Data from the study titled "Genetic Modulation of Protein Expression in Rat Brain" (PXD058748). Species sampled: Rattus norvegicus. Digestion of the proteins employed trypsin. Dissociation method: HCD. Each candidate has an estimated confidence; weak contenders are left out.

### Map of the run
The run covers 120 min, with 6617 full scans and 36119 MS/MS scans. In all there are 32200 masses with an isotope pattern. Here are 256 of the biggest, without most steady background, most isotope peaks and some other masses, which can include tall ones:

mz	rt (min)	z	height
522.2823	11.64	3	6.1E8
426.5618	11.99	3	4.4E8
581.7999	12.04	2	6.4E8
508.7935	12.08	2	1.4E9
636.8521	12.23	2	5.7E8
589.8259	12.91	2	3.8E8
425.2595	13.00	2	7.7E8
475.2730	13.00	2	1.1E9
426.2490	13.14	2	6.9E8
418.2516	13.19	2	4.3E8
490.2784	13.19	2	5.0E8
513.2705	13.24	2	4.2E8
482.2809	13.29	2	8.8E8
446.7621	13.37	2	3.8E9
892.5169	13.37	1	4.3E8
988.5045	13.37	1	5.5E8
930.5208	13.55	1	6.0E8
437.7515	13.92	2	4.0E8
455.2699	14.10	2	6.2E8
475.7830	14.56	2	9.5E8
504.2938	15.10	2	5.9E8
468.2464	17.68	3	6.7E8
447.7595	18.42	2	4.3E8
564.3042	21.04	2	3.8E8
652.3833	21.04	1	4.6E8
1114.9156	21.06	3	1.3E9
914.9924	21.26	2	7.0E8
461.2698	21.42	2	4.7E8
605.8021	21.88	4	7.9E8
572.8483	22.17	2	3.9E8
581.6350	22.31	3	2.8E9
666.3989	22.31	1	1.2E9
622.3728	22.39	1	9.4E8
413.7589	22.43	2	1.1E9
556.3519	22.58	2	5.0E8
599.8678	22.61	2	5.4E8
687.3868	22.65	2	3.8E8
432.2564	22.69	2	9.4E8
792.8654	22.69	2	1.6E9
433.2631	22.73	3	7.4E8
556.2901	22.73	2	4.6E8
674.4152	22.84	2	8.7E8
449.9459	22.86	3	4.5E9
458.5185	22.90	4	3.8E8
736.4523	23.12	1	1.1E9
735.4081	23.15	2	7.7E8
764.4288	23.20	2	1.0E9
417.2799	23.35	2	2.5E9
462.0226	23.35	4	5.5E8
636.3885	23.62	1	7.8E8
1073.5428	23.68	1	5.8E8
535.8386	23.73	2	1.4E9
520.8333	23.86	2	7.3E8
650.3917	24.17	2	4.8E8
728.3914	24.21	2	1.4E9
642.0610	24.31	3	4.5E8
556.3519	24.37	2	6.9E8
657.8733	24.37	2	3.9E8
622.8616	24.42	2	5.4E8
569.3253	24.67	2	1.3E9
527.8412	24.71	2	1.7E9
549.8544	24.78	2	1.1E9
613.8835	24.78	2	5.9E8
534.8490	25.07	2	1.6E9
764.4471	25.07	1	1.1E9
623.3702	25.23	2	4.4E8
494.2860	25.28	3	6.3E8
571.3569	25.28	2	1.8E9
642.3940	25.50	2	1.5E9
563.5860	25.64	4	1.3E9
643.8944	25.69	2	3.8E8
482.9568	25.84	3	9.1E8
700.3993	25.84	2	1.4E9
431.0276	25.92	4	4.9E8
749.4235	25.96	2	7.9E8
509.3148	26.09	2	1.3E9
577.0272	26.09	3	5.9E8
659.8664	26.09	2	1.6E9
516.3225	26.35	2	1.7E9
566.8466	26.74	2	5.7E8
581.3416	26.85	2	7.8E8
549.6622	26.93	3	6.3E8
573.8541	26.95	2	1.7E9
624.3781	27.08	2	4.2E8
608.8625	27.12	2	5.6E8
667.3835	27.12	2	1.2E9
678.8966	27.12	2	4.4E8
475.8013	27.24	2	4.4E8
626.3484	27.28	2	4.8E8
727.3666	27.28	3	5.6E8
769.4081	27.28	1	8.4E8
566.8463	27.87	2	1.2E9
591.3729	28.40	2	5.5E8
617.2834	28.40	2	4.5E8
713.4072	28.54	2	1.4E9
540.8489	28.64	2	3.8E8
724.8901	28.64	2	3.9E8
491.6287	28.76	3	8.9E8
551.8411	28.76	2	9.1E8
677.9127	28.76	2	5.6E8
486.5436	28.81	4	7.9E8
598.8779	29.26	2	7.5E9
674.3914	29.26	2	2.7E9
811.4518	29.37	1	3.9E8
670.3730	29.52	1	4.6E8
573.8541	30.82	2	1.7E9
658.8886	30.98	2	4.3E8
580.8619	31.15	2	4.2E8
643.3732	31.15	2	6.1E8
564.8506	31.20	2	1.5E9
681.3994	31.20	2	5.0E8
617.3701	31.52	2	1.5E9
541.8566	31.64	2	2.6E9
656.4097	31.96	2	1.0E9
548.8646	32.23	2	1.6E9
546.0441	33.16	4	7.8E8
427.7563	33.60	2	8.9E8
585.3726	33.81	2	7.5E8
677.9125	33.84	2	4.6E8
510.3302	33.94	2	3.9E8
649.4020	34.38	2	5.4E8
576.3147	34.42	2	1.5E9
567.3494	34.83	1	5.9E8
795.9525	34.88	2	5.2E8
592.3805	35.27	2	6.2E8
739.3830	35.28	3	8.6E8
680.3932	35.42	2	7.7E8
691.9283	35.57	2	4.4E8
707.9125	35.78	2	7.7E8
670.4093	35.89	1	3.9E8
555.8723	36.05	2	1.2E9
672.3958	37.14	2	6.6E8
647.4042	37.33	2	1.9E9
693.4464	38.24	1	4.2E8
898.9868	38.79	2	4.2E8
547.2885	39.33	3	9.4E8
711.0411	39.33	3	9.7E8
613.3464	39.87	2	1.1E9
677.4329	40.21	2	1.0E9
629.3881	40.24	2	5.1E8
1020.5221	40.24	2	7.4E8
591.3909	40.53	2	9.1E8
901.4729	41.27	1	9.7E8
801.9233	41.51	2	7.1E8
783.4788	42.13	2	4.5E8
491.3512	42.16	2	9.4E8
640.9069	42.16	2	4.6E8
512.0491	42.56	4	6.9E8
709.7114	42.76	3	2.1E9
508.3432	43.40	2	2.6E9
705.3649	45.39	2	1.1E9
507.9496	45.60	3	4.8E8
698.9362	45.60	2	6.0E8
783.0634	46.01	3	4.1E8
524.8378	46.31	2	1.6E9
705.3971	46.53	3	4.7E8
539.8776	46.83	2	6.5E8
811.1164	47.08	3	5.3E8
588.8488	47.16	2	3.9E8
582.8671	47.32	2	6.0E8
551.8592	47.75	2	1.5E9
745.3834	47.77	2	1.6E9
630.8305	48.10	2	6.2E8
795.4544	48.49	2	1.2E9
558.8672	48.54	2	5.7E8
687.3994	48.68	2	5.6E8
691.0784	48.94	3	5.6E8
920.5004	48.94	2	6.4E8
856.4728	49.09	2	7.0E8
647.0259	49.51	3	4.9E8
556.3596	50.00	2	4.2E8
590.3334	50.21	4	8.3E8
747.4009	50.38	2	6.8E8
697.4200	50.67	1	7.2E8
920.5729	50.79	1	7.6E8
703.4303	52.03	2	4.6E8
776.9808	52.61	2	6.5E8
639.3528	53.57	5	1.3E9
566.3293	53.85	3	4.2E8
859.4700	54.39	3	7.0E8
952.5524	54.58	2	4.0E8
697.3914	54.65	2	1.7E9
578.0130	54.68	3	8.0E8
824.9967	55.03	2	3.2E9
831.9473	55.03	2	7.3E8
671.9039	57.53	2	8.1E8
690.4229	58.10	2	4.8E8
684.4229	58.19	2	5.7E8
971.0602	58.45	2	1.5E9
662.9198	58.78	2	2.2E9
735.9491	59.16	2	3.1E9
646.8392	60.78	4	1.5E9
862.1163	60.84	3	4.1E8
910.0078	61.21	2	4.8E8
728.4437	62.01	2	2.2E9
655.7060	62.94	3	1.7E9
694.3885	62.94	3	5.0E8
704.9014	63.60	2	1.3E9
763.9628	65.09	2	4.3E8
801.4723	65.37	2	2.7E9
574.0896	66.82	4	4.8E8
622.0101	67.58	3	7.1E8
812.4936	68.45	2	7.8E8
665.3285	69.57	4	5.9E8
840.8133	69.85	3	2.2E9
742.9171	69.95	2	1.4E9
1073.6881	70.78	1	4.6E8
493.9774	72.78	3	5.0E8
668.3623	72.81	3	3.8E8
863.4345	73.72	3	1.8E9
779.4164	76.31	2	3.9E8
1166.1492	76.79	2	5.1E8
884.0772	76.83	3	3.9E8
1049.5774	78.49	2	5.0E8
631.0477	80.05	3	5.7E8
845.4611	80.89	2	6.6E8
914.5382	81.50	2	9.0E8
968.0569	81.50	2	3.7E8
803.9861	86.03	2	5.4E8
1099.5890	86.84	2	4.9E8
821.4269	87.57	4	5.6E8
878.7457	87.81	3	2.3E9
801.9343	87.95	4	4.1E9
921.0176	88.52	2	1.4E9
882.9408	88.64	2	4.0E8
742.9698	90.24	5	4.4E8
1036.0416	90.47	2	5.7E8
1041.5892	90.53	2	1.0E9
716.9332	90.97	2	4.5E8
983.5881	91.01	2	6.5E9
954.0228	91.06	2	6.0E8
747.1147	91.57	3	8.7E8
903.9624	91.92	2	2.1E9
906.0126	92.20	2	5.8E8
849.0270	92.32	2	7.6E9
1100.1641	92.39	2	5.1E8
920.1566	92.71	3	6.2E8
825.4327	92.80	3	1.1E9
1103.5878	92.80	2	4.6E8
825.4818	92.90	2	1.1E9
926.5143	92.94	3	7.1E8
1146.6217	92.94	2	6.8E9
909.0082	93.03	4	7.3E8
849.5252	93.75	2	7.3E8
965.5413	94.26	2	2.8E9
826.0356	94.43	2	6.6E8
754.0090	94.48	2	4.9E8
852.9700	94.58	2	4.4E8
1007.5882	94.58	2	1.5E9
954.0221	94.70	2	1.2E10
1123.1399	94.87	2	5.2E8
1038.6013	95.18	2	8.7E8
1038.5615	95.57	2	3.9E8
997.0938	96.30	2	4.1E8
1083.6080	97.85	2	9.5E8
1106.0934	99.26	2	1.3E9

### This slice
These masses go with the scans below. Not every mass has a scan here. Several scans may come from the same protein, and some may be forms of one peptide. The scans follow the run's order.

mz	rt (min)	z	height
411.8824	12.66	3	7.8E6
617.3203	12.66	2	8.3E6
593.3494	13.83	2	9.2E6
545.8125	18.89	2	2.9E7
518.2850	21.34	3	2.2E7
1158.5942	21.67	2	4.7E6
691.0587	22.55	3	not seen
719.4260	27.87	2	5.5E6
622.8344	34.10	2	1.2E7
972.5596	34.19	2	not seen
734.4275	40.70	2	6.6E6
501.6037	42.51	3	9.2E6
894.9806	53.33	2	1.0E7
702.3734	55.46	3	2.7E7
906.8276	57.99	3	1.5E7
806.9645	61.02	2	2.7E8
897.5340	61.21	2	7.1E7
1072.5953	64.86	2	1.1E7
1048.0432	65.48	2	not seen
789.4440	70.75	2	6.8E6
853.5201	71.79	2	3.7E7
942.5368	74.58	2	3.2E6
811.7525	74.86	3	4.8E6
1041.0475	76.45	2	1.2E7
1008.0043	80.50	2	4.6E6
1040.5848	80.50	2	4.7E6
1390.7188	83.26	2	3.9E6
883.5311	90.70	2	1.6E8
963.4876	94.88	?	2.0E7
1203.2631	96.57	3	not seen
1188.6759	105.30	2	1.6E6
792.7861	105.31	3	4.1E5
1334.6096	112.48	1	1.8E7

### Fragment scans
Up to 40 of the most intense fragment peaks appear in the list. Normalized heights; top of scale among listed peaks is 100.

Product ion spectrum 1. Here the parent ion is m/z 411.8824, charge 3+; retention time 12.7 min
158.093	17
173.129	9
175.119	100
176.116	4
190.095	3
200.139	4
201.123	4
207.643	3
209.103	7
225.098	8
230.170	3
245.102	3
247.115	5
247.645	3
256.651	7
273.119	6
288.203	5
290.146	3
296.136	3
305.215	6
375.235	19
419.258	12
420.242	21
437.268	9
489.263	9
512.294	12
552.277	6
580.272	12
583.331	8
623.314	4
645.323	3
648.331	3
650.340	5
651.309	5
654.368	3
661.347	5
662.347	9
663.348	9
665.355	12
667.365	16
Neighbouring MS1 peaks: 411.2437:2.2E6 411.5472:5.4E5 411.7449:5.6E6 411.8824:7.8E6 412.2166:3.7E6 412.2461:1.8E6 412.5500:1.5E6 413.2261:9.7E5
Best hit: [TMTpro]-DC[Carbamidomethyl]AAHSLR
ID confidence: high, 99%
Other possibilities: none found
Protein: Metabotropic glutamate receptor 2 (Grm2, P31421)
Marked peaks: y1-17 (158.093) | internal SL-28 (173.129) | y1 (175.119) | internal SL (201.123) | internal AH (209.103) | internal HS (225.098) | y4-18(2+) (247.645) | y4(2+) (256.651) | y2 (288.203) | internal AHS (296.136) | intact tag (305.215) | y3 (375.235) | b1 (420.242) | y4 (512.294) | a2 (552.277) | b2 (580.272) | y5 (583.331) | a3 (623.314) | b3 (651.309) | y6 (654.368)

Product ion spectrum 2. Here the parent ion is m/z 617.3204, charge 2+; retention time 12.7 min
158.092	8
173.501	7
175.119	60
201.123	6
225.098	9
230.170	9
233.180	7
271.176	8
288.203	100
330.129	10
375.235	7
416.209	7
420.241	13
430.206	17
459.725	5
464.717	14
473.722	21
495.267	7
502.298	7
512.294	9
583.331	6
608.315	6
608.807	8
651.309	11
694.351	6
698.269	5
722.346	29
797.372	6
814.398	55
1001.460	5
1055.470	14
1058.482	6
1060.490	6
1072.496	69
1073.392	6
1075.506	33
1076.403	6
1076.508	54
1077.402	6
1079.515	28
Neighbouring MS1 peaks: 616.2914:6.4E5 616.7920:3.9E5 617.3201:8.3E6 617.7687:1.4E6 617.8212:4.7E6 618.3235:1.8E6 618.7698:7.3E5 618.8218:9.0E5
The same neutral mass as scan 1, at another charge and at about the same time. The peaks in common include that scan's b1, b3, y1, y2, y3, y4 and y5.
Best hit: [TMTpro]-DC[Carbamidomethyl]AAHSLR
ID confidence: high, 99%
Other possibilities: none found
Protein: Metabotropic glutamate receptor 2 (Grm2, P31421)
Marked peaks: y1-17 (158.092) | y1 (175.119) | internal SL (201.123) | internal HS (225.098) | y2-17 (271.176) | y2 (288.203) | y3 (375.235) | b1 (420.241) | b5(2+) (430.206) | b6-18(2+) (464.717) | b6(2+) (473.722) | y4-17 (495.267) | y4 (512.294) | y5 (583.331) | parent-18(2+) (608.315) | parent-17(2+) (608.807) | b3 (651.309) | a4 (694.351) | b4 (722.346) | y7-17 (797.372) | y7 (814.398)

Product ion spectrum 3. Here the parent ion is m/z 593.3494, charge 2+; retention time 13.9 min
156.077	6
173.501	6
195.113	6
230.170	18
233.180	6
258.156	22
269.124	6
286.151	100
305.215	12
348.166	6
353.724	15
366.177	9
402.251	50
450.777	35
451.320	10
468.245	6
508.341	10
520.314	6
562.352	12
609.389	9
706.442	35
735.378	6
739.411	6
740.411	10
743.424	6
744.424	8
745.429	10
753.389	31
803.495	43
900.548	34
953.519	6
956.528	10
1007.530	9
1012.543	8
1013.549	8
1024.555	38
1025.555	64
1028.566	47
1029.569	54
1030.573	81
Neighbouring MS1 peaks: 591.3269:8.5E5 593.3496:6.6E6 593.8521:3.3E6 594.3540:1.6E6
Best hit: [Acetyl]-SRPPPTGK[TMTpro]
ID confidence: high, 99%
Other possibilities: none found
Protein: Rho-associated protein kinase 2 (Rock2, Q62868)
Marked peaks: internal PP (195.113) | a2 (258.156) | b2-17 (269.124) | b2 (286.151) | intact tag (305.215) | y4(2+) (353.724) | b3-17 (366.177) | y5(2+) (402.251) | y6(2+) (450.777) | y1 (451.320) | y2 (508.341) | y7-17(2+) (520.314) | y3 (609.389) | y4 (706.442) | b7 (735.378) | y5 (803.495) | y6 (900.548)

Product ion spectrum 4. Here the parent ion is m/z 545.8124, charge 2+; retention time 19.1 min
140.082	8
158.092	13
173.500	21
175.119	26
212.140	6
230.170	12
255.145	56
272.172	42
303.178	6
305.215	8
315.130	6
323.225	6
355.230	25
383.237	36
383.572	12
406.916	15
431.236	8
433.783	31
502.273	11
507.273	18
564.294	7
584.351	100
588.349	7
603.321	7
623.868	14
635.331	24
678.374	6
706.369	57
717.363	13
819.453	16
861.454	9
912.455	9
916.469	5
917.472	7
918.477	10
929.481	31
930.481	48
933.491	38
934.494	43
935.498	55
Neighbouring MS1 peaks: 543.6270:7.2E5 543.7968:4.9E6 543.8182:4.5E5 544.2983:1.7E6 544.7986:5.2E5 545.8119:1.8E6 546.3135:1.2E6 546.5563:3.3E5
Best hit: [TMTpro]-SDGAAIPR
ID confidence: high, 99%
Other possibilities: none found
Protein: SLIT-ROBO Rho GTPase activating protein 3 (Srgap3, A0A8I6GHT9)
Marked peaks: y1-17 (158.092) | y1 (175.119) | y2-17 (255.145) | y2 (272.172) | intact tag (305.215) | internal DGAA (315.130) | b2 (507.273) | b3 (564.294) | y6 (584.351) | b4 (635.331) | a5 (678.374) | b5 (706.369) | b6 (819.453)

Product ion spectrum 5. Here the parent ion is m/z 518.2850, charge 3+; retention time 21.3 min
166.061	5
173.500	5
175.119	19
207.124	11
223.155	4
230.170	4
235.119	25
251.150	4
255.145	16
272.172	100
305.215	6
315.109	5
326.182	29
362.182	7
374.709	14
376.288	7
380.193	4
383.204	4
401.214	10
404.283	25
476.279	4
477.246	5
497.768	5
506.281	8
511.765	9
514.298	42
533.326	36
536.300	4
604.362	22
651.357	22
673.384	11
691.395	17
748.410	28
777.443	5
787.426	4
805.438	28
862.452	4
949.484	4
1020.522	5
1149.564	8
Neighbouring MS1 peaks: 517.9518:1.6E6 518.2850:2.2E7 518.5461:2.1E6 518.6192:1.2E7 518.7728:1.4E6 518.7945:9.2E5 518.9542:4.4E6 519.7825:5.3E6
Best hit: [TMTpro]-VEASNPHIEPR
ID confidence: high, 99%
Other possibilities: none found
Protein: Cadherin-6 (Cdh6, P55280)
Marked peaks: y1 (175.119) | internal PH-28 (207.124) | internal HI-28 (223.155) | internal PH (235.119) | internal HI (251.150) | y2-17 (255.145) | y2 (272.172) | intact tag (305.215) | y5(2+) (326.182) | internal HIE-18 (362.182) | y6(2+) (374.709) | a1 (376.288) | internal HIE (380.193) | y3-18 (383.204) | y3 (401.214) | b1 (404.283) | internal PHIE (477.246) | b7-17(2+) (511.765) | y4 (514.298) | b2 (533.326) | b3 (604.362) | y5 (651.357) | b4-18 (673.384) | b4 (691.395) | y6 (748.410) | a5 (777.443) | b5-18 (787.426) | b5 (805.438) | y7 (862.452) | y8 (949.484) | y9 (1020.522) | y10 (1149.564)

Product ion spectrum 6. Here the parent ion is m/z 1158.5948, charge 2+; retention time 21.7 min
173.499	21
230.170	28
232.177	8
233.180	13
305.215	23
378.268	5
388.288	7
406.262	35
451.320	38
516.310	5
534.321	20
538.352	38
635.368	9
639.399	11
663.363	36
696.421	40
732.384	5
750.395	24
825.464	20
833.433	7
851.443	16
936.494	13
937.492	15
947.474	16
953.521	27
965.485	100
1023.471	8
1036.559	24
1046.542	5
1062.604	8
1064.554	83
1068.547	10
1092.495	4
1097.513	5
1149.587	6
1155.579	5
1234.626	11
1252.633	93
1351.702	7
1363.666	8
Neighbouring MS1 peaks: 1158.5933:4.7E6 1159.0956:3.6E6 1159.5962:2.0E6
Best hit: [TMTpro]-TQESTNVPSDQEGTSK[TMTpro]
ID confidence: high, 99%
Other possibilities: none found
Protein: Pericentriolar material 1 (Pcm1, A0A8I5ZUW5)
Marked peaks: intact tag (305.215) | a1 (378.268) | b1 (406.262) | y1 (451.320) | b2-18 (516.310) | b2 (534.321) | y2 (538.352) | a3 (635.368) | y3 (639.399) | b3 (663.363) | y4 (696.421) | b4-18 (732.384) | b4 (750.395) | y5 (825.464) | b5-18 (833.433) | b5 (851.443) | y6-17 (936.494) | a6 (937.492) | b6-18 (947.474) | y6 (953.521) | b6 (965.485) | a7 (1036.559) | b7-18 (1046.542) | b7 (1064.554) | y7 (1068.547) | parent-18(2+) (1149.587) | y8 (1155.579) | y9-18 (1234.626) | y9 (1252.633) | y10 (1351.702) | b10 (1363.666)

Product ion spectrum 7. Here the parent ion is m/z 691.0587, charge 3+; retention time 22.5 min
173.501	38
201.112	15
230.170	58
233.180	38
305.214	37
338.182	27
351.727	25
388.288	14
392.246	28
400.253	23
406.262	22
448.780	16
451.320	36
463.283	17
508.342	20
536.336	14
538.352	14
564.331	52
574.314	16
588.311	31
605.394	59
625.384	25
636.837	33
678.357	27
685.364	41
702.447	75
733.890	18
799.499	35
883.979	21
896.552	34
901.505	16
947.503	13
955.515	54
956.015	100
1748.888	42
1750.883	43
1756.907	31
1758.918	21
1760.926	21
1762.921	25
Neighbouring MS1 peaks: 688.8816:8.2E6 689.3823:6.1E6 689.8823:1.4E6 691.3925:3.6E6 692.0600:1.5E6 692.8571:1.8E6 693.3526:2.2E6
Best hit: [TMTpro]-TGTPTRPC[Carbamidomethyl]PPPPGK[TMTpro]
ID confidence: high, 99%
Other possibilities: none found
Protein: Epidermal growth factor receptor pathway substrate 15 (Eps15, A0A8I5YC99)
Marked peaks: intact tag (305.214) | y4(2+) (351.727) | y5(2+) (400.253) | b1 (406.262) | y6(2+) (448.780) | y1 (451.320) | b2 (463.283) | y2 (508.342) | a3 (536.336) | b3 (564.331) | b8(2+) (588.311) | y3 (605.394) | b9(2+) (636.837) | b10(2+) (685.364) | y4 (702.447) | b11(2+) (733.890) | y5 (799.499) | y6 (896.552) | b6-17 (901.505)

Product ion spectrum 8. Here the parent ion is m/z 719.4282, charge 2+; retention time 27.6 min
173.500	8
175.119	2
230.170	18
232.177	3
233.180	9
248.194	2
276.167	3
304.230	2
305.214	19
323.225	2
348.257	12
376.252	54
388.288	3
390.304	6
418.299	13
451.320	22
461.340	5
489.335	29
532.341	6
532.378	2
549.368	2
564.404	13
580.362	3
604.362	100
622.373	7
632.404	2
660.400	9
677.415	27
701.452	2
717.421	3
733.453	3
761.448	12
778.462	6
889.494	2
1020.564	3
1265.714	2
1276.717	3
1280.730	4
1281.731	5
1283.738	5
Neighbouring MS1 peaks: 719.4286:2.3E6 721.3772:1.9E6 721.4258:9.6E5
Best hit: [TMTpro]-LNQTPEK[TMTpro]
ID confidence: high, 99%
Other possibilities: none found
Protein: SET binding factor 2 (Sbf2, A0A8I6A009)
Marked peaks: intact tag (305.214) | a1 (390.304) | b1 (418.299) | y1 (451.320) | b2 (532.341) | y2 (580.362) | a3 (632.404) | b3 (660.400) | y3 (677.415) | a4 (733.453) | b4 (761.448) | y4 (778.462) | y5-17 (889.494) | y6 (1020.564)

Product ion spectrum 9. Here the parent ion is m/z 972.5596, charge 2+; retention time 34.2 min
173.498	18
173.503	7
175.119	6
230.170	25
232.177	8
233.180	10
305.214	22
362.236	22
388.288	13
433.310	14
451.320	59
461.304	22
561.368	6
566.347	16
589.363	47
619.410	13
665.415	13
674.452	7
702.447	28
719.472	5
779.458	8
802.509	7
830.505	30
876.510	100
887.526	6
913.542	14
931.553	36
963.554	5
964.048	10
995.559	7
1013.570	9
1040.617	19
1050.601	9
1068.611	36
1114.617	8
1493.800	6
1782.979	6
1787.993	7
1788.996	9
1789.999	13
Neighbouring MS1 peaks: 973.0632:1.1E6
Best hit: [TMTpro]-GVQLQTHPNVDK[TMTpro]
ID confidence: high, 99%
Other possibilities: none found
Protein: Coatomer subunit delta (Arcn1, Q66H80)
Marked peaks: intact tag (305.214) | b1 (362.236) | a2 (433.310) | y1 (451.320) | b2 (461.304) | a3 (561.368) | y2 (566.347) | b3 (589.363) | y3 (665.415) | a4 (674.452) | b4 (702.447) | y4 (779.458) | a5 (802.509) | b5 (830.505) | y5 (876.510) | b6-18 (913.542) | b6 (931.553) | parent-18(2+) (963.554) | parent-17(2+) (964.048) | y6-18 (995.559) | y6 (1013.570) | a7 (1040.617) | b7-18 (1050.601) | b7 (1068.611) | y7 (1114.617) | b11 (1493.800)

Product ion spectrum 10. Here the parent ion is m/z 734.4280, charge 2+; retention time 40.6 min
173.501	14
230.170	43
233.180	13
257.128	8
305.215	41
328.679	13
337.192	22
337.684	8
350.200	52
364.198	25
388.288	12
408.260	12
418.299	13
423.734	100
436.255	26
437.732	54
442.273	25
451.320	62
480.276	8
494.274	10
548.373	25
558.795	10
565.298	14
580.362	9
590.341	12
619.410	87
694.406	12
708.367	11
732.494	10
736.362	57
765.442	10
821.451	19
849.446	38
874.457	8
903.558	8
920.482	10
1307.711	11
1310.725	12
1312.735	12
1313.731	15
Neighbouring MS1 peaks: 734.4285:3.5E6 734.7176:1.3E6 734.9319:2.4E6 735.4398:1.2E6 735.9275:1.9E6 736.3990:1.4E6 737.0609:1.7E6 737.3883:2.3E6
Best hit: [TMTpro]-MEGNLPAK[TMTpro]
ID confidence: high, 98%
Other possibilities: none found
Protein: G protein-activated inward rectifier potassium channel 1 (Kcnj3, P63251)
Marked peaks: intact tag (305.215) | a1 (408.260) | b1 (436.255) | y1 (451.320) | b2 (565.298) | y3 (619.410) | a4 (708.367) | y4 (732.494) | b4 (736.362) | a5 (821.451) | b5 (849.446) | y6 (903.558)

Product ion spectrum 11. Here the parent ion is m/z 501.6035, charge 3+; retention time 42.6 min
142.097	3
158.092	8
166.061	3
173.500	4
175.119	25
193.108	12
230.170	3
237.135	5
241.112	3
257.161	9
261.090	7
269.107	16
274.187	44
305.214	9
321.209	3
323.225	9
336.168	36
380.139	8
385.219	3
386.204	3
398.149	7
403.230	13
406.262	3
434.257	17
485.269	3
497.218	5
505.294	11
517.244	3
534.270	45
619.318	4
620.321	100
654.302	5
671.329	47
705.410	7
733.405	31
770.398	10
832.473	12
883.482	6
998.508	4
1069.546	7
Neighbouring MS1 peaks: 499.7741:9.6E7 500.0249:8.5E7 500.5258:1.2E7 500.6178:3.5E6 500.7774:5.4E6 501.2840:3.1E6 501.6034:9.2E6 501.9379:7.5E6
Best hit: [TMTpro]-EADLVHMEVR
ID confidence: high, 99%
Other possibilities: none found
Protein: VPS10 domain-containing receptor SorCS3 (Sorcs3, D4A2I9)
Marked peaks: y1-17 (158.092) | y1 (175.119) | internal VH (237.135) | internal HM-28 (241.112) | y2-17 (257.161) | internal ME (261.090) | internal HM (269.107) | y2 (274.187) | intact tag (305.214) | y5(2+) (336.168) | internal HME-18 (380.139) | y3-18 (385.219) | y3-17 (386.204) | internal HME (398.149) | y3 (403.230) | a1 (406.262) | b1 (434.257) | b6(2+) (485.269) | internal VHME (497.218) | b2 (505.294) | y4-17 (517.244) | y4 (534.270) | b3 (620.321) | y5-17 (654.302) | y5 (671.329) | a4 (705.410) | b4 (733.405) | y6 (770.398) | b5 (832.473) | y7 (883.482) | y8 (998.508) | y9 (1069.546)

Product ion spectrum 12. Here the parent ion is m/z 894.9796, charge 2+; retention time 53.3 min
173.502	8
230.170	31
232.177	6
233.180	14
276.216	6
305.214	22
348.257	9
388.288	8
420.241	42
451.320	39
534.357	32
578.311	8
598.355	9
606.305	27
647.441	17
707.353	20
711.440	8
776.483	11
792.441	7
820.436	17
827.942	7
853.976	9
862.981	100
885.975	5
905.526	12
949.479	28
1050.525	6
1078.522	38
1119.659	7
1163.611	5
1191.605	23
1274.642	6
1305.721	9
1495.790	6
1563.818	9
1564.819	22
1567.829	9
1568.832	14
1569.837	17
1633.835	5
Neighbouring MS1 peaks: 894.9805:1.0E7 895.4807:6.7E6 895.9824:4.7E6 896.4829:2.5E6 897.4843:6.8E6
Best hit: [TMTpro]-DGETLEELM[Oxidation]K[TMTpro]
ID confidence: high, 99%
Other possibilities: none found
Protein: Plastin-3 (Pls3, Q63598)
Marked peaks: intact tag (305.214) | b1 (420.241) | y1 (451.320) | y2-64 (534.357) | a3 (578.311) | y2 (598.355) | b3 (606.305) | y3-64 (647.441) | b4 (707.353) | y3 (711.440) | y4-64 (776.483) | a5 (792.441) | b5 (820.436) | parent-64(2+) (862.981) | parent-18(2+) (885.975) | y5-64 (905.526) | b6 (949.479) | a7 (1050.525) | b7 (1078.522) | y7-64 (1119.659) | a8 (1163.611) | b8 (1191.605) | b9-64 (1274.642) | y9-64 (1305.721)

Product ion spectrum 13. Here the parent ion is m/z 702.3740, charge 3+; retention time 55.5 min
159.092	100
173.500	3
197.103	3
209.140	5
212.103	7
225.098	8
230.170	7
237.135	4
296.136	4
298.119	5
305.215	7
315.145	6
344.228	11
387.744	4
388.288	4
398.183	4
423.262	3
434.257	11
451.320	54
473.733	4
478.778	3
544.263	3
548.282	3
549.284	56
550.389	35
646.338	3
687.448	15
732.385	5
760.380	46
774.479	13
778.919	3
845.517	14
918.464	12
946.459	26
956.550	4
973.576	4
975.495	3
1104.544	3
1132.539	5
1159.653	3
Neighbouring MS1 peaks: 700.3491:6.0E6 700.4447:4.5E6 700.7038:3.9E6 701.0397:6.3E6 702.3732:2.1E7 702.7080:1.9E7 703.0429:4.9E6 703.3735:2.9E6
Best hit: [TMTpro]-EDPNWWQASHVK[TMTpro]
ID confidence: high, 99%
Other possibilities: none found
Protein: Protein associated with LIN7 2, MAGUK p55 family member (Pals2, B5DFE0)
Marked peaks: Imm-W (159.092) | internal SH-28 (197.103) | internal HV-28 (209.140) | internal PN (212.103) | internal SH (225.098) | internal HV (237.135) | internal ASH (296.136) | intact tag (305.215) | internal WQ (315.145) | y3(2+) (344.228) | y4(2+) (387.744) | internal PNW (398.183) | y5(2+) (423.262) | b1 (434.257) | y1 (451.320) | y6-17(2+) (478.778) | b2 (549.284) | y2 (550.389) | b3 (646.338) | y3 (687.448) | a4 (732.385) | b4 (760.380) | y4 (774.479) | y10(2+) (778.919) | y5 (845.517) | a5 (918.464) | b5 (946.459) | y6-17 (956.550) | y6 (973.576) | a6 (1104.544) | b6 (1132.539) | y7 (1159.653)

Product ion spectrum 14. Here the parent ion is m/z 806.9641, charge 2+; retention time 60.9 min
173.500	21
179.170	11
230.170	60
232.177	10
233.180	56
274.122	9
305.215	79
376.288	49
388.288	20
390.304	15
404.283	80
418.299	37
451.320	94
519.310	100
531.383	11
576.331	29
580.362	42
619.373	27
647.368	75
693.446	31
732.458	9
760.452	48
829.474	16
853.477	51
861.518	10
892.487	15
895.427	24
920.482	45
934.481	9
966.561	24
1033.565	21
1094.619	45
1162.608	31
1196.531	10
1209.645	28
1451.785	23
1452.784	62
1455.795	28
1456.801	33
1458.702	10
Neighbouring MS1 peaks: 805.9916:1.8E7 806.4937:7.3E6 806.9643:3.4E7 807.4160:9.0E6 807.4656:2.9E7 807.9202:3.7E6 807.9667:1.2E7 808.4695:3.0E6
Best hit: [TMTpro]-VDGALC[Carbamidomethyl]LEK[TMTpro]
ID confidence: high, 99%
Other possibilities: none found
Protein: Hemopexin (Hpx, P20059)
Marked peaks: internal LC[Carbamidomethyl] (274.122) | intact tag (305.215) | a1 (376.288) | b1 (404.283) | y1 (451.320) | b2 (519.310) | b3 (576.331) | y2 (580.362) | a4 (619.373) | b4 (647.368) | y3 (693.446) | a5 (732.458) | b5 (760.452) | y4 (853.477) | a6 (892.487) | b6 (920.482) | y5 (966.561) | b7 (1033.565) | y7 (1094.619) | b8 (1162.608) | y8 (1209.645)

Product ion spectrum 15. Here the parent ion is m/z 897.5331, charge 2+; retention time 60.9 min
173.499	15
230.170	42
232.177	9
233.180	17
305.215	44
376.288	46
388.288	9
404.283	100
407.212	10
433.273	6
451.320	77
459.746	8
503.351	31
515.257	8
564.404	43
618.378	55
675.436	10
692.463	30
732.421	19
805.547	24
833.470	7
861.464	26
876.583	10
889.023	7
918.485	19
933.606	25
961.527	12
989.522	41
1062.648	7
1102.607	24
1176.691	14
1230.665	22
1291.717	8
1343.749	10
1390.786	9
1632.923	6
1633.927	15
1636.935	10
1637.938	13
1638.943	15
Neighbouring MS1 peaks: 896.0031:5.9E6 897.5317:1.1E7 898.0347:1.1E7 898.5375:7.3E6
Best hit: [TMTpro]-VVDNEGALQLK[TMTpro]
ID confidence: high, 99%
Other possibilities: none found
Protein: WD repeat domain 13 (Wdr13, G3V6Q3)
Marked peaks: intact tag (305.215) | a1 (376.288) | b1 (404.283) | y1 (451.320) | b2 (503.351) | y2 (564.404) | b3 (618.378) | y3-17 (675.436) | y3 (692.463) | b4 (732.421) | y4 (805.547) | a5 (833.470) | b5 (861.464) | y5 (876.583) | parent-17(2+) (889.023) | b6 (918.485) | y6 (933.606) | a7 (961.527) | b7 (989.522) | y7 (1062.648) | b8 (1102.607) | y8 (1176.691) | b9 (1230.665) | y9 (1291.717) | b10 (1343.749) | y10 (1390.786)

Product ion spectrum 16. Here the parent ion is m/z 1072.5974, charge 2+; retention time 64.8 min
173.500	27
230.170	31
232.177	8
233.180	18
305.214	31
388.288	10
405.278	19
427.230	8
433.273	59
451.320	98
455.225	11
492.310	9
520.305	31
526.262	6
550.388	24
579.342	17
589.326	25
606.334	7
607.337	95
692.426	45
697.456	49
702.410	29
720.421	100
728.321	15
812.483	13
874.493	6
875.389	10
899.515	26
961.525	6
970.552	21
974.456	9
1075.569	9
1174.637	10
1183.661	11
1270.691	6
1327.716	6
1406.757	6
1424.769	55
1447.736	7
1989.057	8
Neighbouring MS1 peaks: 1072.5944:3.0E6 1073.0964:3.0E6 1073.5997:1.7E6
Best hit: [TMTpro]-QSSLPGSGGVASDFVK[TMTpro]
ID confidence: high, 99%
Other possibilities: none found
Protein: non-specific serine/threonine protein kinase (Wnk2, A0A0G2KAS8)
Marked peaks: intact tag (305.214) | a1 (405.278) | b1 (433.273) | y1 (451.320) | internal PGSGGV (455.225) | a2 (492.310) | b2 (520.305) | y2 (550.388) | a3 (579.342) | b3-18 (589.326) | b3 (607.337) | a4 (692.426) | y3 (697.456) | b4-18 (702.410) | b4 (720.421) | y4 (812.483) | b6 (874.493) | y5 (899.515) | b7 (961.525) | y6 (970.552) | b9 (1075.569) | b10 (1174.637) | y9 (1183.661) | y10 (1270.691) | y11 (1327.716) | y12-18 (1406.757) | y12 (1424.769) | b13 (1447.736)

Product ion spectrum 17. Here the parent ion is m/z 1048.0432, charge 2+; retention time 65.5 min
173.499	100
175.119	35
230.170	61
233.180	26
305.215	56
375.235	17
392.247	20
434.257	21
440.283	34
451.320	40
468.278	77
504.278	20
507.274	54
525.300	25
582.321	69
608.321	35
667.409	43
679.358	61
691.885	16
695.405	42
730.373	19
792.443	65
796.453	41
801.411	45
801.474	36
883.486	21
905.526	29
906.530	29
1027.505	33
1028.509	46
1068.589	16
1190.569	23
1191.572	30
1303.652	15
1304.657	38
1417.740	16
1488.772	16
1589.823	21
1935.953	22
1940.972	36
Best hit: [TMTpro]-SDTAIIYPEAPEELSR
ID confidence: high, 99%
Other possibilities: none found
Protein: Zinc finger E-box binding homeobox 2 (Zeb2, A0A8I6GES1)
Marked peaks: y1 (175.119) | intact tag (305.215) | y3 (375.235) | b1 (392.247) | y4 (504.278) | b2 (507.274) | b3 (608.321) | b4 (679.358) | y6 (730.373) | b5 (792.443) | y7 (801.411) | b6 (905.526) | b6+i (906.530) | y9 (1027.505) | b7 (1068.589) | y10 (1190.569) | y10+i (1191.572) | y11 (1303.652)

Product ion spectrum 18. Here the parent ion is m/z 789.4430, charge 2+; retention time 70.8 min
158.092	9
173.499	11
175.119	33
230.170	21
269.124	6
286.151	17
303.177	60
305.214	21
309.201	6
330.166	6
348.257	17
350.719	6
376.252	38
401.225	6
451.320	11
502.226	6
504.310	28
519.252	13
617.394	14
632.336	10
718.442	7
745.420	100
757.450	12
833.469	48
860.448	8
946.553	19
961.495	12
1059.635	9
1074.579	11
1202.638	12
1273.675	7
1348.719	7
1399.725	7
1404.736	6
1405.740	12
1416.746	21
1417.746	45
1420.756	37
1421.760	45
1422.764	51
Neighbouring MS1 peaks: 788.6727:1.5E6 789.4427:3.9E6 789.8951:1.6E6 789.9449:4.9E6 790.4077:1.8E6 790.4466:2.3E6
Best hit: [TMTpro]-AQLTDLLSEQR
ID confidence: high, 99%
Other possibilities: none found
Protein: Rab GTPase-binding effector protein 2 (Rabep2, Q62835)
Marked peaks: y1-17 (158.092) | y1 (175.119) | y2-17 (286.151) | y2 (303.177) | intact tag (305.214) | internal LTD (330.166) | a1 (348.257) | b1 (376.252) | y4-17 (502.226) | b2 (504.310) | y4 (519.252) | b3 (617.394) | y5 (632.336) | b4 (718.442) | y6 (745.420) | b5 (833.469) | y7 (860.448) | b6 (946.553) | y8 (961.495) | b7 (1059.635) | y9 (1074.579) | y10 (1202.638)

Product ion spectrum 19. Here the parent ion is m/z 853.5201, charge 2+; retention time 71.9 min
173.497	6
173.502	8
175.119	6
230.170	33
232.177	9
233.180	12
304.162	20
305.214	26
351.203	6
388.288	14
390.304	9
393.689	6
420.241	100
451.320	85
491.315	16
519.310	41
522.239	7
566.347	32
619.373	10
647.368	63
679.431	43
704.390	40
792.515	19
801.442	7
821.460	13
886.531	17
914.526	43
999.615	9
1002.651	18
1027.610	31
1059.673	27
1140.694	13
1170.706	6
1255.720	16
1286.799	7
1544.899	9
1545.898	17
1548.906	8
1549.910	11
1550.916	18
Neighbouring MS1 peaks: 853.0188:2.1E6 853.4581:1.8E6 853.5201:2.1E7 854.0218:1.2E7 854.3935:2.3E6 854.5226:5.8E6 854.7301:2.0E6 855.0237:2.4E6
Best hit: [TMTpro]-DVQGPLILDK[TMTpro]
ID confidence: high, 99%
Other possibilities: none found
Protein: Complex I intermediate-associated protein 30, mitochondrial (Ndufaf1, A6HPG9)
Marked peaks: intact tag (305.214) | b1 (420.241) | y1 (451.320) | a2 (491.315) | b2 (519.310) | y2 (566.347) | a3 (619.373) | b3 (647.368) | y3 (679.431) | b4 (704.390) | y4 (792.515) | b5 (801.442) | a6 (886.531) | b6 (914.526) | a7 (999.615) | y6 (1002.651) | b7 (1027.610) | y7 (1059.673) | b8 (1140.694) | y8-17 (1170.706) | b9 (1255.720) | y9 (1286.799)

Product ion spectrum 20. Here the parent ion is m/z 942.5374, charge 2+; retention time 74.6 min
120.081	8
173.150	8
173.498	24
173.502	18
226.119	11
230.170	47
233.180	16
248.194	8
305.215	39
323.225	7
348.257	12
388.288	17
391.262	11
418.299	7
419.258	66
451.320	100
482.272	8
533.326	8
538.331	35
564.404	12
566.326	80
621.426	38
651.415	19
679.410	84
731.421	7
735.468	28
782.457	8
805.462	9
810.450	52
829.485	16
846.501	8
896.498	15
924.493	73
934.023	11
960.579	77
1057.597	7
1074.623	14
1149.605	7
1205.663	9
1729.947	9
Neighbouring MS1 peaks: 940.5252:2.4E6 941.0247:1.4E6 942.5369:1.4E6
Best hit: [TMTpro]-NFLMNPQNGLK[TMTpro]
ID confidence: high, 99%
Other possibilities: none found
Protein: Ubiquitin-like domain-containing CTD phosphatase 1 (Ublcp1, Q5FWT7)
Marked peaks: Imm-F (120.081) | internal PQ (226.119) | intact tag (305.215) | a1 (391.262) | b1 (419.258) | y1 (451.320) | a2 (538.331) | y2 (564.404) | b2 (566.326) | y3 (621.426) | a3 (651.415) | b3 (679.410) | y4 (735.468) | a4 (782.457) | b4 (810.450) | y5-17 (846.501) | a5 (896.498) | b5 (924.493) | parent-17(2+) (934.023) | y6 (960.579) | y7-17 (1057.597) | y7 (1074.623) | b7 (1149.605) | y8 (1205.663)

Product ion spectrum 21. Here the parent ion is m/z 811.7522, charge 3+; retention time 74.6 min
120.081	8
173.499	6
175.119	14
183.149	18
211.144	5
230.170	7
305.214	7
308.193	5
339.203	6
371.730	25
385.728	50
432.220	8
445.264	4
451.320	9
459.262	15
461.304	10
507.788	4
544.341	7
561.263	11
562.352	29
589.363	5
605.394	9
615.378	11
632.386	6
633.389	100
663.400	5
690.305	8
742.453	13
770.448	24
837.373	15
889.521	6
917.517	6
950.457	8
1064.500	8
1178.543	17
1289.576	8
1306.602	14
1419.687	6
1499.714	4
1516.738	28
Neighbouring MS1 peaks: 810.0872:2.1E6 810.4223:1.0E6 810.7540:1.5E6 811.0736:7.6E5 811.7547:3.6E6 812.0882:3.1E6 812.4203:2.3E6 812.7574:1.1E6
Best hit: [TMTpro]-GVTAHFPIQNNLFEEQER
ID confidence: high, 99%
Other possibilities: none found
Protein: TRAF-type zinc finger domain-containing protein 1 (Trafd1, Q99MM4)
Marked peaks: Imm-F (120.081) | y1 (175.119) | internal PI-28 (183.149) | internal PI (211.144) | intact tag (305.214) | internal PIQ (339.203) | b5(2+) (385.728) | y3 (432.220) | b6(2+) (459.262) | b2 (461.304) | b7(2+) (507.788) | b3-18 (544.341) | y4 (561.263) | b3 (562.352) | a4 (605.394) | b4-18 (615.378) | b4 (633.389) | y5 (690.305) | a5 (742.453) | b5 (770.448) | y6 (837.373) | a6 (889.521) | b6 (917.517) | y7 (950.457) | y8 (1064.500) | y9 (1178.543) | y10-17 (1289.576) | y10 (1306.602) | y11 (1419.687) | y12-17 (1499.714) | y12 (1516.738)

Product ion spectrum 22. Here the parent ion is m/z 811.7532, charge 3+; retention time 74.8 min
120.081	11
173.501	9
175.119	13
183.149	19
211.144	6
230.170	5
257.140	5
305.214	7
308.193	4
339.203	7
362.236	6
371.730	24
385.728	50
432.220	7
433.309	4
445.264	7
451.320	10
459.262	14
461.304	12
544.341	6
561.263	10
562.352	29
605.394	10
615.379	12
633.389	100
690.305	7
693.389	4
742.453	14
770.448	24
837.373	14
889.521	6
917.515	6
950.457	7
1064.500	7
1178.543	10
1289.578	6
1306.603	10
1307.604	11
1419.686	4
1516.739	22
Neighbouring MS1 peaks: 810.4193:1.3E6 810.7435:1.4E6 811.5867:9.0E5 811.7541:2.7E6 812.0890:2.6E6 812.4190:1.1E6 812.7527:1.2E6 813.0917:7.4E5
Same precursor as scan 21 and at about the same time. Shared peaks include that scan's y5, y6, y7, y8, y9, y10, y11 and y12.
Best hit: [TMTpro]-GVTAHFPIQNNLFEEQER
ID confidence: high, 99%
Other possibilities: none found
Protein: TRAF-type zinc finger domain-containing protein 1 (Trafd1, Q99MM4)
Marked peaks: Imm-F (120.081) | y1 (175.119) | internal PI-28 (183.149) | internal PI (211.144) | intact tag (305.214) | internal PIQ (339.203) | b1 (362.236) | b5(2+) (385.728) | y3 (432.220) | a2 (433.309) | b6(2+) (459.262) | b2 (461.304) | b3-18 (544.341) | y4 (561.263) | b3 (562.352) | a4 (605.394) | b4-18 (615.379) | b4 (633.389) | y5 (690.305) | a5 (742.453) | b5 (770.448) | y6 (837.373) | a6 (889.521) | b6 (917.515) | y7 (950.457) | y8 (1064.500) | y9 (1178.543) | y10-17 (1289.578) | y10 (1306.603) | y10+i (1307.604) | y11 (1419.686) | y12 (1516.739)

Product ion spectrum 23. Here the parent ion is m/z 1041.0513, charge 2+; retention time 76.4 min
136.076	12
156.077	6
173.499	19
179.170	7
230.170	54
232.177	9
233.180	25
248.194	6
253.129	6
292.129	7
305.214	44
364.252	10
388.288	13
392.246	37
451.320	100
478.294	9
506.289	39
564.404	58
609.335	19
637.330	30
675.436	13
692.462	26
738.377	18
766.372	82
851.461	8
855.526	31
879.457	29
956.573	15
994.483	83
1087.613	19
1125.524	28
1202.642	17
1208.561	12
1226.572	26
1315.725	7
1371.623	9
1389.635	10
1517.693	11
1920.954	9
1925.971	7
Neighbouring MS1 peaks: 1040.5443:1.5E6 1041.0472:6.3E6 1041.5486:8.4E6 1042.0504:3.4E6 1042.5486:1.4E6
Best hit: [TMTpro]-SNMEIDMTYQLK[TMTpro]
ID confidence: high, 99%
Other possibilities: none found
Protein: Rho-associated protein kinase 2 (Rock2, Q62868)
Marked peaks: Imm-Y (136.076) | internal YQ (292.129) | intact tag (305.214) | a1 (364.252) | b1 (392.246) | y1 (451.320) | a2 (478.294) | b2 (506.289) | y2 (564.404) | a3 (609.335) | b3 (637.330) | y3-17 (675.436) | y3 (692.462) | a4 (738.377) | b4 (766.372) | a5 (851.461) | y4 (855.526) | b5 (879.457) | y5 (956.573) | b6 (994.483) | y6 (1087.613) | b7 (1125.524) | y7 (1202.642) | b8-18 (1208.561) | b8 (1226.572) | y8 (1315.725) | b9-18 (1371.623) | b9 (1389.635) | b10 (1517.693)

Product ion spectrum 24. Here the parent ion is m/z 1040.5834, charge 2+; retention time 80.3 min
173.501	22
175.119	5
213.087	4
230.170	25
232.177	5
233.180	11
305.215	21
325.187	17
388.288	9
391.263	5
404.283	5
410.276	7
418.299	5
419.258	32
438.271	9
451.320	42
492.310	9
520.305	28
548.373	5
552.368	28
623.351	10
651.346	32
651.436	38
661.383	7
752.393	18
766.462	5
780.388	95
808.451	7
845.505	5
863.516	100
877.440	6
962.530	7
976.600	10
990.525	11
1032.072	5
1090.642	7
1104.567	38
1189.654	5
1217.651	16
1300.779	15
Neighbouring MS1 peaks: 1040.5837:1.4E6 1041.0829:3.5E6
Best hit: [TMTpro]-NTMEPLNIPDVTK[TMTpro]
ID confidence: high, 99%
Other possibilities: none found
Protein: cGMP-specific 3',5'-cyclic phosphodiesterase (Pde5a, O54735)
Marked peaks: internal PD (213.087) | intact tag (305.215) | internal PLN (325.187) | a1 (391.263) | b1 (419.258) | internal PLNI (438.271) | y1 (451.320) | a2 (492.310) | b2 (520.305) | y2 (552.368) | a3 (623.351) | b3 (651.346) | y3 (651.436) | a4 (752.393) | y4 (766.462) | b4 (780.388) | y5-18 (845.505) | y5 (863.516) | b5 (877.440) | a6 (962.530) | y6 (976.600) | b6 (990.525) | parent-17(2+) (1032.072) | y7 (1090.642) | b7 (1104.567) | a8 (1189.654) | b8 (1217.651) | y9 (1300.779)

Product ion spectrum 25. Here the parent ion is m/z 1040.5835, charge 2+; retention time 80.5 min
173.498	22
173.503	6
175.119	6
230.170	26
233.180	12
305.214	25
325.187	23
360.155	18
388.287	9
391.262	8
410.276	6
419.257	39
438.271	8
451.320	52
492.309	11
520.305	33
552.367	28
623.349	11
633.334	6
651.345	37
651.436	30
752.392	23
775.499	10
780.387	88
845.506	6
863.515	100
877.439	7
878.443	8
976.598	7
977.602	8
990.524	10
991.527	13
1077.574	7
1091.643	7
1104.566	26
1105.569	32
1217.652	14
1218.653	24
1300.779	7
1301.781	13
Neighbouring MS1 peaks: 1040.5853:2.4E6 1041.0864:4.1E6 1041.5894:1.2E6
The same precursor as scan 24 and at about the same time. The peaks in common include that scan's b7, b8, y1, y2, y3, y5, y6 and y9.
Best hit: [TMTpro]-NTMEPLNIPDVTK[TMTpro]
ID confidence: high, 99%
Other possibilities: none found
Protein: cGMP-specific 3',5'-cyclic phosphodiesterase (Pde5a, O54735)
Marked peaks: intact tag (305.214) | internal PLN (325.187) | a1 (391.262) | b1 (419.257) | internal PLNI (438.271) | y1 (451.320) | a2 (492.309) | b2 (520.305) | y2 (552.367) | a3 (623.349) | b3-18 (633.334) | b3 (651.345) | y3 (651.436) | a4 (752.392) | b4 (780.387) | y5-18 (845.506) | y5 (863.515) | b5 (877.439) | b5+i (878.443) | y6 (976.598) | y6+i (977.602) | b6 (990.524) | b6+i (991.527) | b7 (1104.566) | b7+i (1105.569) | b8 (1217.652) | y9 (1300.779)

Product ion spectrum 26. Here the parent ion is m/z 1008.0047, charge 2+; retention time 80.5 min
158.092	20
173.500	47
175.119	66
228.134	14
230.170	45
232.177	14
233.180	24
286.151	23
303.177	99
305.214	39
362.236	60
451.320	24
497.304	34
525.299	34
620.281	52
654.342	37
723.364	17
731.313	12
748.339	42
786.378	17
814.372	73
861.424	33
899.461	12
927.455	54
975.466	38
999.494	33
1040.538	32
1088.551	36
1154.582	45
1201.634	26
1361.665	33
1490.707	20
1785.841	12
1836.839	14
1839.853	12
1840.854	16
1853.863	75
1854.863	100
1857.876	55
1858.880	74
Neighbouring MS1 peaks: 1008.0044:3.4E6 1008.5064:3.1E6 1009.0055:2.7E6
Best hit: [TMTpro]-GYEC[Carbamidomethyl]ILNIQGMEQR
ID confidence: high, 99%
Other possibilities: none found
Protein: Plexin-A4 (Plxna4, D3ZES7)
Marked peaks: y1-17 (158.092) | y1 (175.119) | internal LN (228.134) | y2-17 (286.151) | y2 (303.177) | intact tag (305.214) | b1 (362.236) | a2 (497.304) | b2 (525.299) | y5 (620.281) | b3 (654.342) | y6-17 (731.313) | y6 (748.339) | a4 (786.378) | b4 (814.372) | y7 (861.424) | a5 (899.461) | b5 (927.455) | y8 (975.466) | parent-17(2+) (999.494) | b6 (1040.538) | y9 (1088.551) | b7 (1154.582) | y10 (1201.634) | y11 (1361.665) | y12 (1490.707)

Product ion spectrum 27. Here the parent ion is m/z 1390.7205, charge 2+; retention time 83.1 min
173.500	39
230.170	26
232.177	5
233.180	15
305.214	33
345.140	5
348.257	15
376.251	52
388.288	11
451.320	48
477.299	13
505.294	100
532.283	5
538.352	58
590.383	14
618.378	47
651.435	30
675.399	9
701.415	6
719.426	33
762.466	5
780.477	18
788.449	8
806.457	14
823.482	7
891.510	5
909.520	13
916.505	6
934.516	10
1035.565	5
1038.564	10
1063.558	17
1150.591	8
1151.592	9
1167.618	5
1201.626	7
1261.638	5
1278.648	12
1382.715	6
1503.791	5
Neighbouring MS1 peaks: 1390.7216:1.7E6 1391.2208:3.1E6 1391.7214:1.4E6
Best hit: [TMTpro]-AEITSQESQISTYEEELSK[TMTpro]
ID confidence: high, 99%
Other possibilities: none found
Protein: Epidermal growth factor receptor pathway substrate 15 (Eps15, A0A8I5YC99)
Marked peaks: intact tag (305.214) | internal SQE (345.140) | a1 (348.257) | b1 (376.251) | y1 (451.320) | a2 (477.299) | b2 (505.294) | y2 (538.352) | a3 (590.383) | b3 (618.378) | y3 (651.435) | b4-18 (701.415) | b4 (719.426) | y4-18 (762.466) | y4 (780.477) | b5-18 (788.449) | b5 (806.457) | y5-18 (891.510) | y5 (909.520) | b6-18 (916.505) | b6 (934.516) | a7 (1035.565) | y6 (1038.564) | b7 (1063.558) | b8 (1150.591) | b8+i (1151.592) | y7 (1201.626) | b9 (1278.648)

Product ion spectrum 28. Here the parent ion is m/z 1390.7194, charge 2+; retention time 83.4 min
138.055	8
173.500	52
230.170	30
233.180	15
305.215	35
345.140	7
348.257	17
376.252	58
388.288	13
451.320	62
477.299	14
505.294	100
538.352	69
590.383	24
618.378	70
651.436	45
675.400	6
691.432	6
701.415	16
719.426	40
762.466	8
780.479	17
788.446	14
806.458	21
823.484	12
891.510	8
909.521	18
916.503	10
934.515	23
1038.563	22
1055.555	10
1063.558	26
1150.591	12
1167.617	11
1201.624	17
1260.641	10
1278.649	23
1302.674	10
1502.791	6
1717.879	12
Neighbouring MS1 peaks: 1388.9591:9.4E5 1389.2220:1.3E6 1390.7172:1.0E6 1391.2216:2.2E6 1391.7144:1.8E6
Same precursor as scan 27 and at about the same time. Shared peaks include that scan's b9, y1, y2, y3, y4, y5, y6 and y7.
Best hit: [TMTpro]-AEITSQESQISTYEEELSK[TMTpro]
ID confidence: high, 99%
Other possibilities: none found
Protein: Epidermal growth factor receptor pathway substrate 15 (Eps15, A0A8I5YC99)
Marked peaks: intact tag (305.215) | internal SQE (345.140) | a1 (348.257) | b1 (376.252) | y1 (451.320) | a2 (477.299) | b2 (505.294) | y2 (538.352) | a3 (590.383) | b3 (618.378) | y3 (651.436) | a4 (691.432) | b4-18 (701.415) | b4 (719.426) | y4-18 (762.466) | y4 (780.479) | b5-18 (788.446) | b5 (806.458) | y5-18 (891.510) | y5 (909.521) | b6-18 (916.503) | b6 (934.515) | y6 (1038.563) | b7 (1063.558) | b8 (1150.591) | y7 (1201.624) | b9-18 (1260.641) | b9 (1278.649) | y8 (1302.674) | y10 (1502.791) | y12 (1717.879)

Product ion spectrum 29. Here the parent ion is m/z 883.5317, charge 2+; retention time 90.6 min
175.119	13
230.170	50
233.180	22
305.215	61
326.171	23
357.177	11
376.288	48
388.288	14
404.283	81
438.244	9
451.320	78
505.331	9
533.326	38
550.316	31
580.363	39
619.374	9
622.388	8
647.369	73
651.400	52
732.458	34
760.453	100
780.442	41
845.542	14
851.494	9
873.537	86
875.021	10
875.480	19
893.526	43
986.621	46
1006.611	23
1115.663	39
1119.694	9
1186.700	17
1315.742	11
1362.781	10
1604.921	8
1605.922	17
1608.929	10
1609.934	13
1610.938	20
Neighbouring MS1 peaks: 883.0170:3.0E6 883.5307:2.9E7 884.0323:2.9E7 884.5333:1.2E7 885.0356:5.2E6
Best hit: [TMTpro]-VENLLLEAEK[TMTpro]
ID confidence: high, 99%
Other possibilities: none found
Protein: Rho-associated protein kinase 2 (Rock2, Q62868)
Marked peaks: intact tag (305.215) | internal ENL (357.177) | a1 (376.288) | b1 (404.283) | y1 (451.320) | a2 (505.331) | b2 (533.326) | y2 (580.363) | a3 (619.374) | b3 (647.369) | y3 (651.400) | a4 (732.458) | b4 (760.453) | y4 (780.442) | a5 (845.542) | b5 (873.537) | parent-17(2+) (875.021) | y5 (893.526) | b6 (986.621) | y6 (1006.611) | b7 (1115.663) | y7 (1119.694) | b8 (1186.700) | b9 (1315.742) | y9 (1362.781)

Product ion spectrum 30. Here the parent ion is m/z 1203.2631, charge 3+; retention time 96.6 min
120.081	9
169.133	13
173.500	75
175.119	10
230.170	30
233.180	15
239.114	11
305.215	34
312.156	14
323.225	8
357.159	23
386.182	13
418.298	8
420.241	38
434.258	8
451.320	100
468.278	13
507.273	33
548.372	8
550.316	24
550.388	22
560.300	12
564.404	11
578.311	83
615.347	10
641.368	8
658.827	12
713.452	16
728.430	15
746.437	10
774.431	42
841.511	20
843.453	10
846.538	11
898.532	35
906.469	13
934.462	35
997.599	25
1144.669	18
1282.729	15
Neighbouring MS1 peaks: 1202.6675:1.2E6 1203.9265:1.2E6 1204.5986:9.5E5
Best hit: [TMTpro]-DSAPVC[Carbamidomethyl]PVDASGC[Carbamidomethyl]FTEEVTHFVGQYVK[TMTpro]
ID confidence: high, 99%
Other possibilities: none found
Protein: Isoleucine--tRNA ligase, cytoplasmic (Iars1, F1LS86)
Marked peaks: Imm-F (120.081) | internal TH (239.114) | intact tag (305.215) | internal PVD (312.156) | internal PVC[Carbamidomethyl] (357.159) | internal THF (386.182) | b1 (420.241) | y1 (451.320) | b2 (507.273) | a3 (550.316) | y2 (550.388) | b3-18 (560.300) | b3 (578.311) | y8(2+) (641.368) | y3 (713.452) | a5 (746.437) | b5 (774.431) | y4 (841.511) | y5 (898.532) | a6 (906.469) | b6 (934.462) | y6 (997.599) | y7 (1144.669)

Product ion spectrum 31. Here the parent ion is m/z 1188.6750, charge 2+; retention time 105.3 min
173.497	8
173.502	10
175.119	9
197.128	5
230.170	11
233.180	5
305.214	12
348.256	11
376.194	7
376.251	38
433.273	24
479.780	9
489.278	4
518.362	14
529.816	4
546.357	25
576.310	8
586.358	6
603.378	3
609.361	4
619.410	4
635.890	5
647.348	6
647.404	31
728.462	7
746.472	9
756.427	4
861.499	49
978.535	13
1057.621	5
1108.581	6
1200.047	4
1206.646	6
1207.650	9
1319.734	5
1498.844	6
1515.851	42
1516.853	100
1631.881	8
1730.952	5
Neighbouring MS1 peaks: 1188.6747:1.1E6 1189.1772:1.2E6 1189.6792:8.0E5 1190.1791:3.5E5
Best hit: [TMTpro]-AGLTVDPVIVEAFLASLSNR
ID confidence: high, 99%
Other possibilities: none found
Protein: Phosphatidylinositol 4-kinase alpha (Pi4ka, O08662)
Marked peaks: y1 (175.119) | internal PV (197.128) | intact tag (305.214) | a1 (348.256) | y3 (376.194) | b1 (376.251) | b2 (433.273) | y4 (489.278) | a3 (518.362) | b3 (546.357) | y5 (576.310) | internal PVIVEA (609.361) | a4 (619.410) | y6 (647.348) | b4 (647.404) | b5-18 (728.462) | b5 (746.472) | b6 (861.499) | y9 (978.535) | b8 (1057.621) | y11 (1206.646) | y11+i (1207.650) | y12 (1319.734) | y14 (1515.851)

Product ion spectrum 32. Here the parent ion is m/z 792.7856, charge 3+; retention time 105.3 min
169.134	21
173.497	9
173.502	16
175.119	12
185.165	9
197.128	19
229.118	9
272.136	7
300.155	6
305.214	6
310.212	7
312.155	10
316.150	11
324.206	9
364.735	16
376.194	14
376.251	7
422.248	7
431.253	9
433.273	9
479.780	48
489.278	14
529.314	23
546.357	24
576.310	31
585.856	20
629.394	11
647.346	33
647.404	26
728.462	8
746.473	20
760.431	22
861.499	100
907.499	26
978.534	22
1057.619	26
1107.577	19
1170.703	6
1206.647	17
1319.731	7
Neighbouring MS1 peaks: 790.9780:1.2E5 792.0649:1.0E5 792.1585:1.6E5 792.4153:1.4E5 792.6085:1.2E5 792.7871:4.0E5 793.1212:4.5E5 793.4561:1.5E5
The same neutral mass as scan 31, at another charge and at about the same time. Recurring here: that scan's y1, y3, y4, y5, y6, y9, y11 and y12.
Best hit: [TMTpro]-AGLTVDPVIVEAFLASLSNR
ID confidence: high, 99%
Other possibilities: none found
Protein: Phosphatidylinositol 4-kinase alpha (Pi4ka, O08662)
Marked peaks: internal PV-28 (169.134) | y1 (175.119) | internal PV (197.128) | internal VE (229.118) | y2-17 (272.136) | internal VEA (300.155) | intact tag (305.214) | internal PVI (310.212) | internal VDP (312.155) | internal TVD (316.150) | y3 (376.194) | b1 (376.251) | b2 (433.273) | y4 (489.278) | b3 (546.357) | y5 (576.310) | b4-18 (629.394) | y6 (647.346) | b4 (647.404) | b5-18 (728.462) | b5 (746.473) | y7 (760.431) | b6 (861.499) | y8 (907.499) | y9 (978.534) | b8 (1057.619) | y10 (1107.577) | b9 (1170.703) | y11 (1206.647) | y12 (1319.731)

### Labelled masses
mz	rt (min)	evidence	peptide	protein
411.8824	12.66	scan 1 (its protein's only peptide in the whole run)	[TMTpro]-DC[Carbamidomethyl]AAHSLR	Grm2 (rests on one peptide)
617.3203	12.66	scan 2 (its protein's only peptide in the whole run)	[TMTpro]-DC[Carbamidomethyl]AAHSLR	Grm2 (rests on one peptide)
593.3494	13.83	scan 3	[Acetyl]-SRPPPTGK[TMTpro]	Rock2
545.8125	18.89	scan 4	[TMTpro]-SDGAAIPR	Srgap3
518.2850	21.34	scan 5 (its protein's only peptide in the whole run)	[TMTpro]-VEASNPHIEPR	Cdh6 (rests on one peptide)
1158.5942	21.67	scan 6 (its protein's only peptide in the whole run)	[TMTpro]-TQESTNVPSDQEGTSK[TMTpro]	Pcm1 (rests on one peptide)
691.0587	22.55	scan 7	[TMTpro]-TGTPTRPC[Carbamidomethyl]PPPPGK[TMTpro]	Eps15
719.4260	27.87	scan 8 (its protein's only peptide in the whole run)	[TMTpro]-LNQTPEK[TMTpro]	Sbf2 (rests on one peptide)
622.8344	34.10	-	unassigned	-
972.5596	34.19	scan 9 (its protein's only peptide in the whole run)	[TMTpro]-GVQLQTHPNVDK[TMTpro]	Arcn1 (rests on one peptide)
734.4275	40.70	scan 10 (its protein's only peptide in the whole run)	[TMTpro]-MEGNLPAK[TMTpro]	Kcnj3 (rests on one peptide)
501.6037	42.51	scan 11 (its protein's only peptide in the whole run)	[TMTpro]-EADLVHMEVR	Sorcs3 (rests on one peptide)
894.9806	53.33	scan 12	[TMTpro]-DGETLEELM[Oxidation]K[TMTpro]	Pls3
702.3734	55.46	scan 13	[TMTpro]-EDPNWWQASHVK[TMTpro]	Pals2
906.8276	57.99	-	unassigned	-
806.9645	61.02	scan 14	[TMTpro]-VDGALC[Carbamidomethyl]LEK[TMTpro]	Hpx
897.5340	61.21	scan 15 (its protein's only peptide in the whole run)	[TMTpro]-VVDNEGALQLK[TMTpro]	Wdr13 (rests on one peptide)
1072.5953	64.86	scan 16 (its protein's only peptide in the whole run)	[TMTpro]-QSSLPGSGGVASDFVK[TMTpro]	Wnk2 (rests on one peptide)
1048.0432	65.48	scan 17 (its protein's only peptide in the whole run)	[TMTpro]-SDTAIIYPEAPEELSR	Zeb2 (rests on one peptide)
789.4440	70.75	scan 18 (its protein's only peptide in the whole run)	[TMTpro]-AQLTDLLSEQR	Rabep2 (rests on one peptide)
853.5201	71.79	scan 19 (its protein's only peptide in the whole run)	[TMTpro]-DVQGPLILDK[TMTpro]	Ndufaf1 (rests on one peptide)
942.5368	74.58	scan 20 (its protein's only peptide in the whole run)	[TMTpro]-NFLMNPQNGLK[TMTpro]	Ublcp1 (rests on one peptide)
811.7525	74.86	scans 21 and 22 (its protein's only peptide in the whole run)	[TMTpro]-GVTAHFPIQNNLFEEQER	Trafd1 (rests on one peptide)
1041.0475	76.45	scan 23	[TMTpro]-SNMEIDMTYQLK[TMTpro]	Rock2
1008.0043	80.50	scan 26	[TMTpro]-GYEC[Carbamidomethyl]ILNIQGMEQR	Plxna4
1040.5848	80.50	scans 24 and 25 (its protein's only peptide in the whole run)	[TMTpro]-NTMEPLNIPDVTK[TMTpro]	Pde5a (rests on one peptide)
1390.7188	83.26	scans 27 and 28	[TMTpro]-AEITSQESQISTYEEELSK[TMTpro]	Eps15
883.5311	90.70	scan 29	[TMTpro]-VENLLLEAEK[TMTpro]	Rock2
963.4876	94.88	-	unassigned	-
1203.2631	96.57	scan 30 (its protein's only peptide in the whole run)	[TMTpro]-DSAPVC[Carbamidomethyl]PVDASGC[Carbamidomethyl]FTEEVTHFVGQYVK[TMTpro]	Iars1 (rests on one peptide)
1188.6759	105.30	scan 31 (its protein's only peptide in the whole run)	[TMTpro]-AGLTVDPVIVEAFLASLSNR	Pi4ka (rests on one peptide)
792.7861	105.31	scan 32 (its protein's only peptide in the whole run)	[TMTpro]-AGLTVDPVIVEAFLASLSNR	Pi4ka (rests on one peptide)
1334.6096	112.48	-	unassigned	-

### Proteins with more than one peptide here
- Scans 3, 23 and 29: 3 peptides of Rho-associated protein kinase 2 (Rock2, Q62868). These scans cover residues 2-9, 684-695 and 750-759 of its 1388 residues.
- Scans 7, 27 and 28: 2 peptides of Epidermal growth factor receptor pathway substrate 15 (Eps15, A0A8I5YC99). These scans cover residues 467-485 and 812-825 of its 933 residues.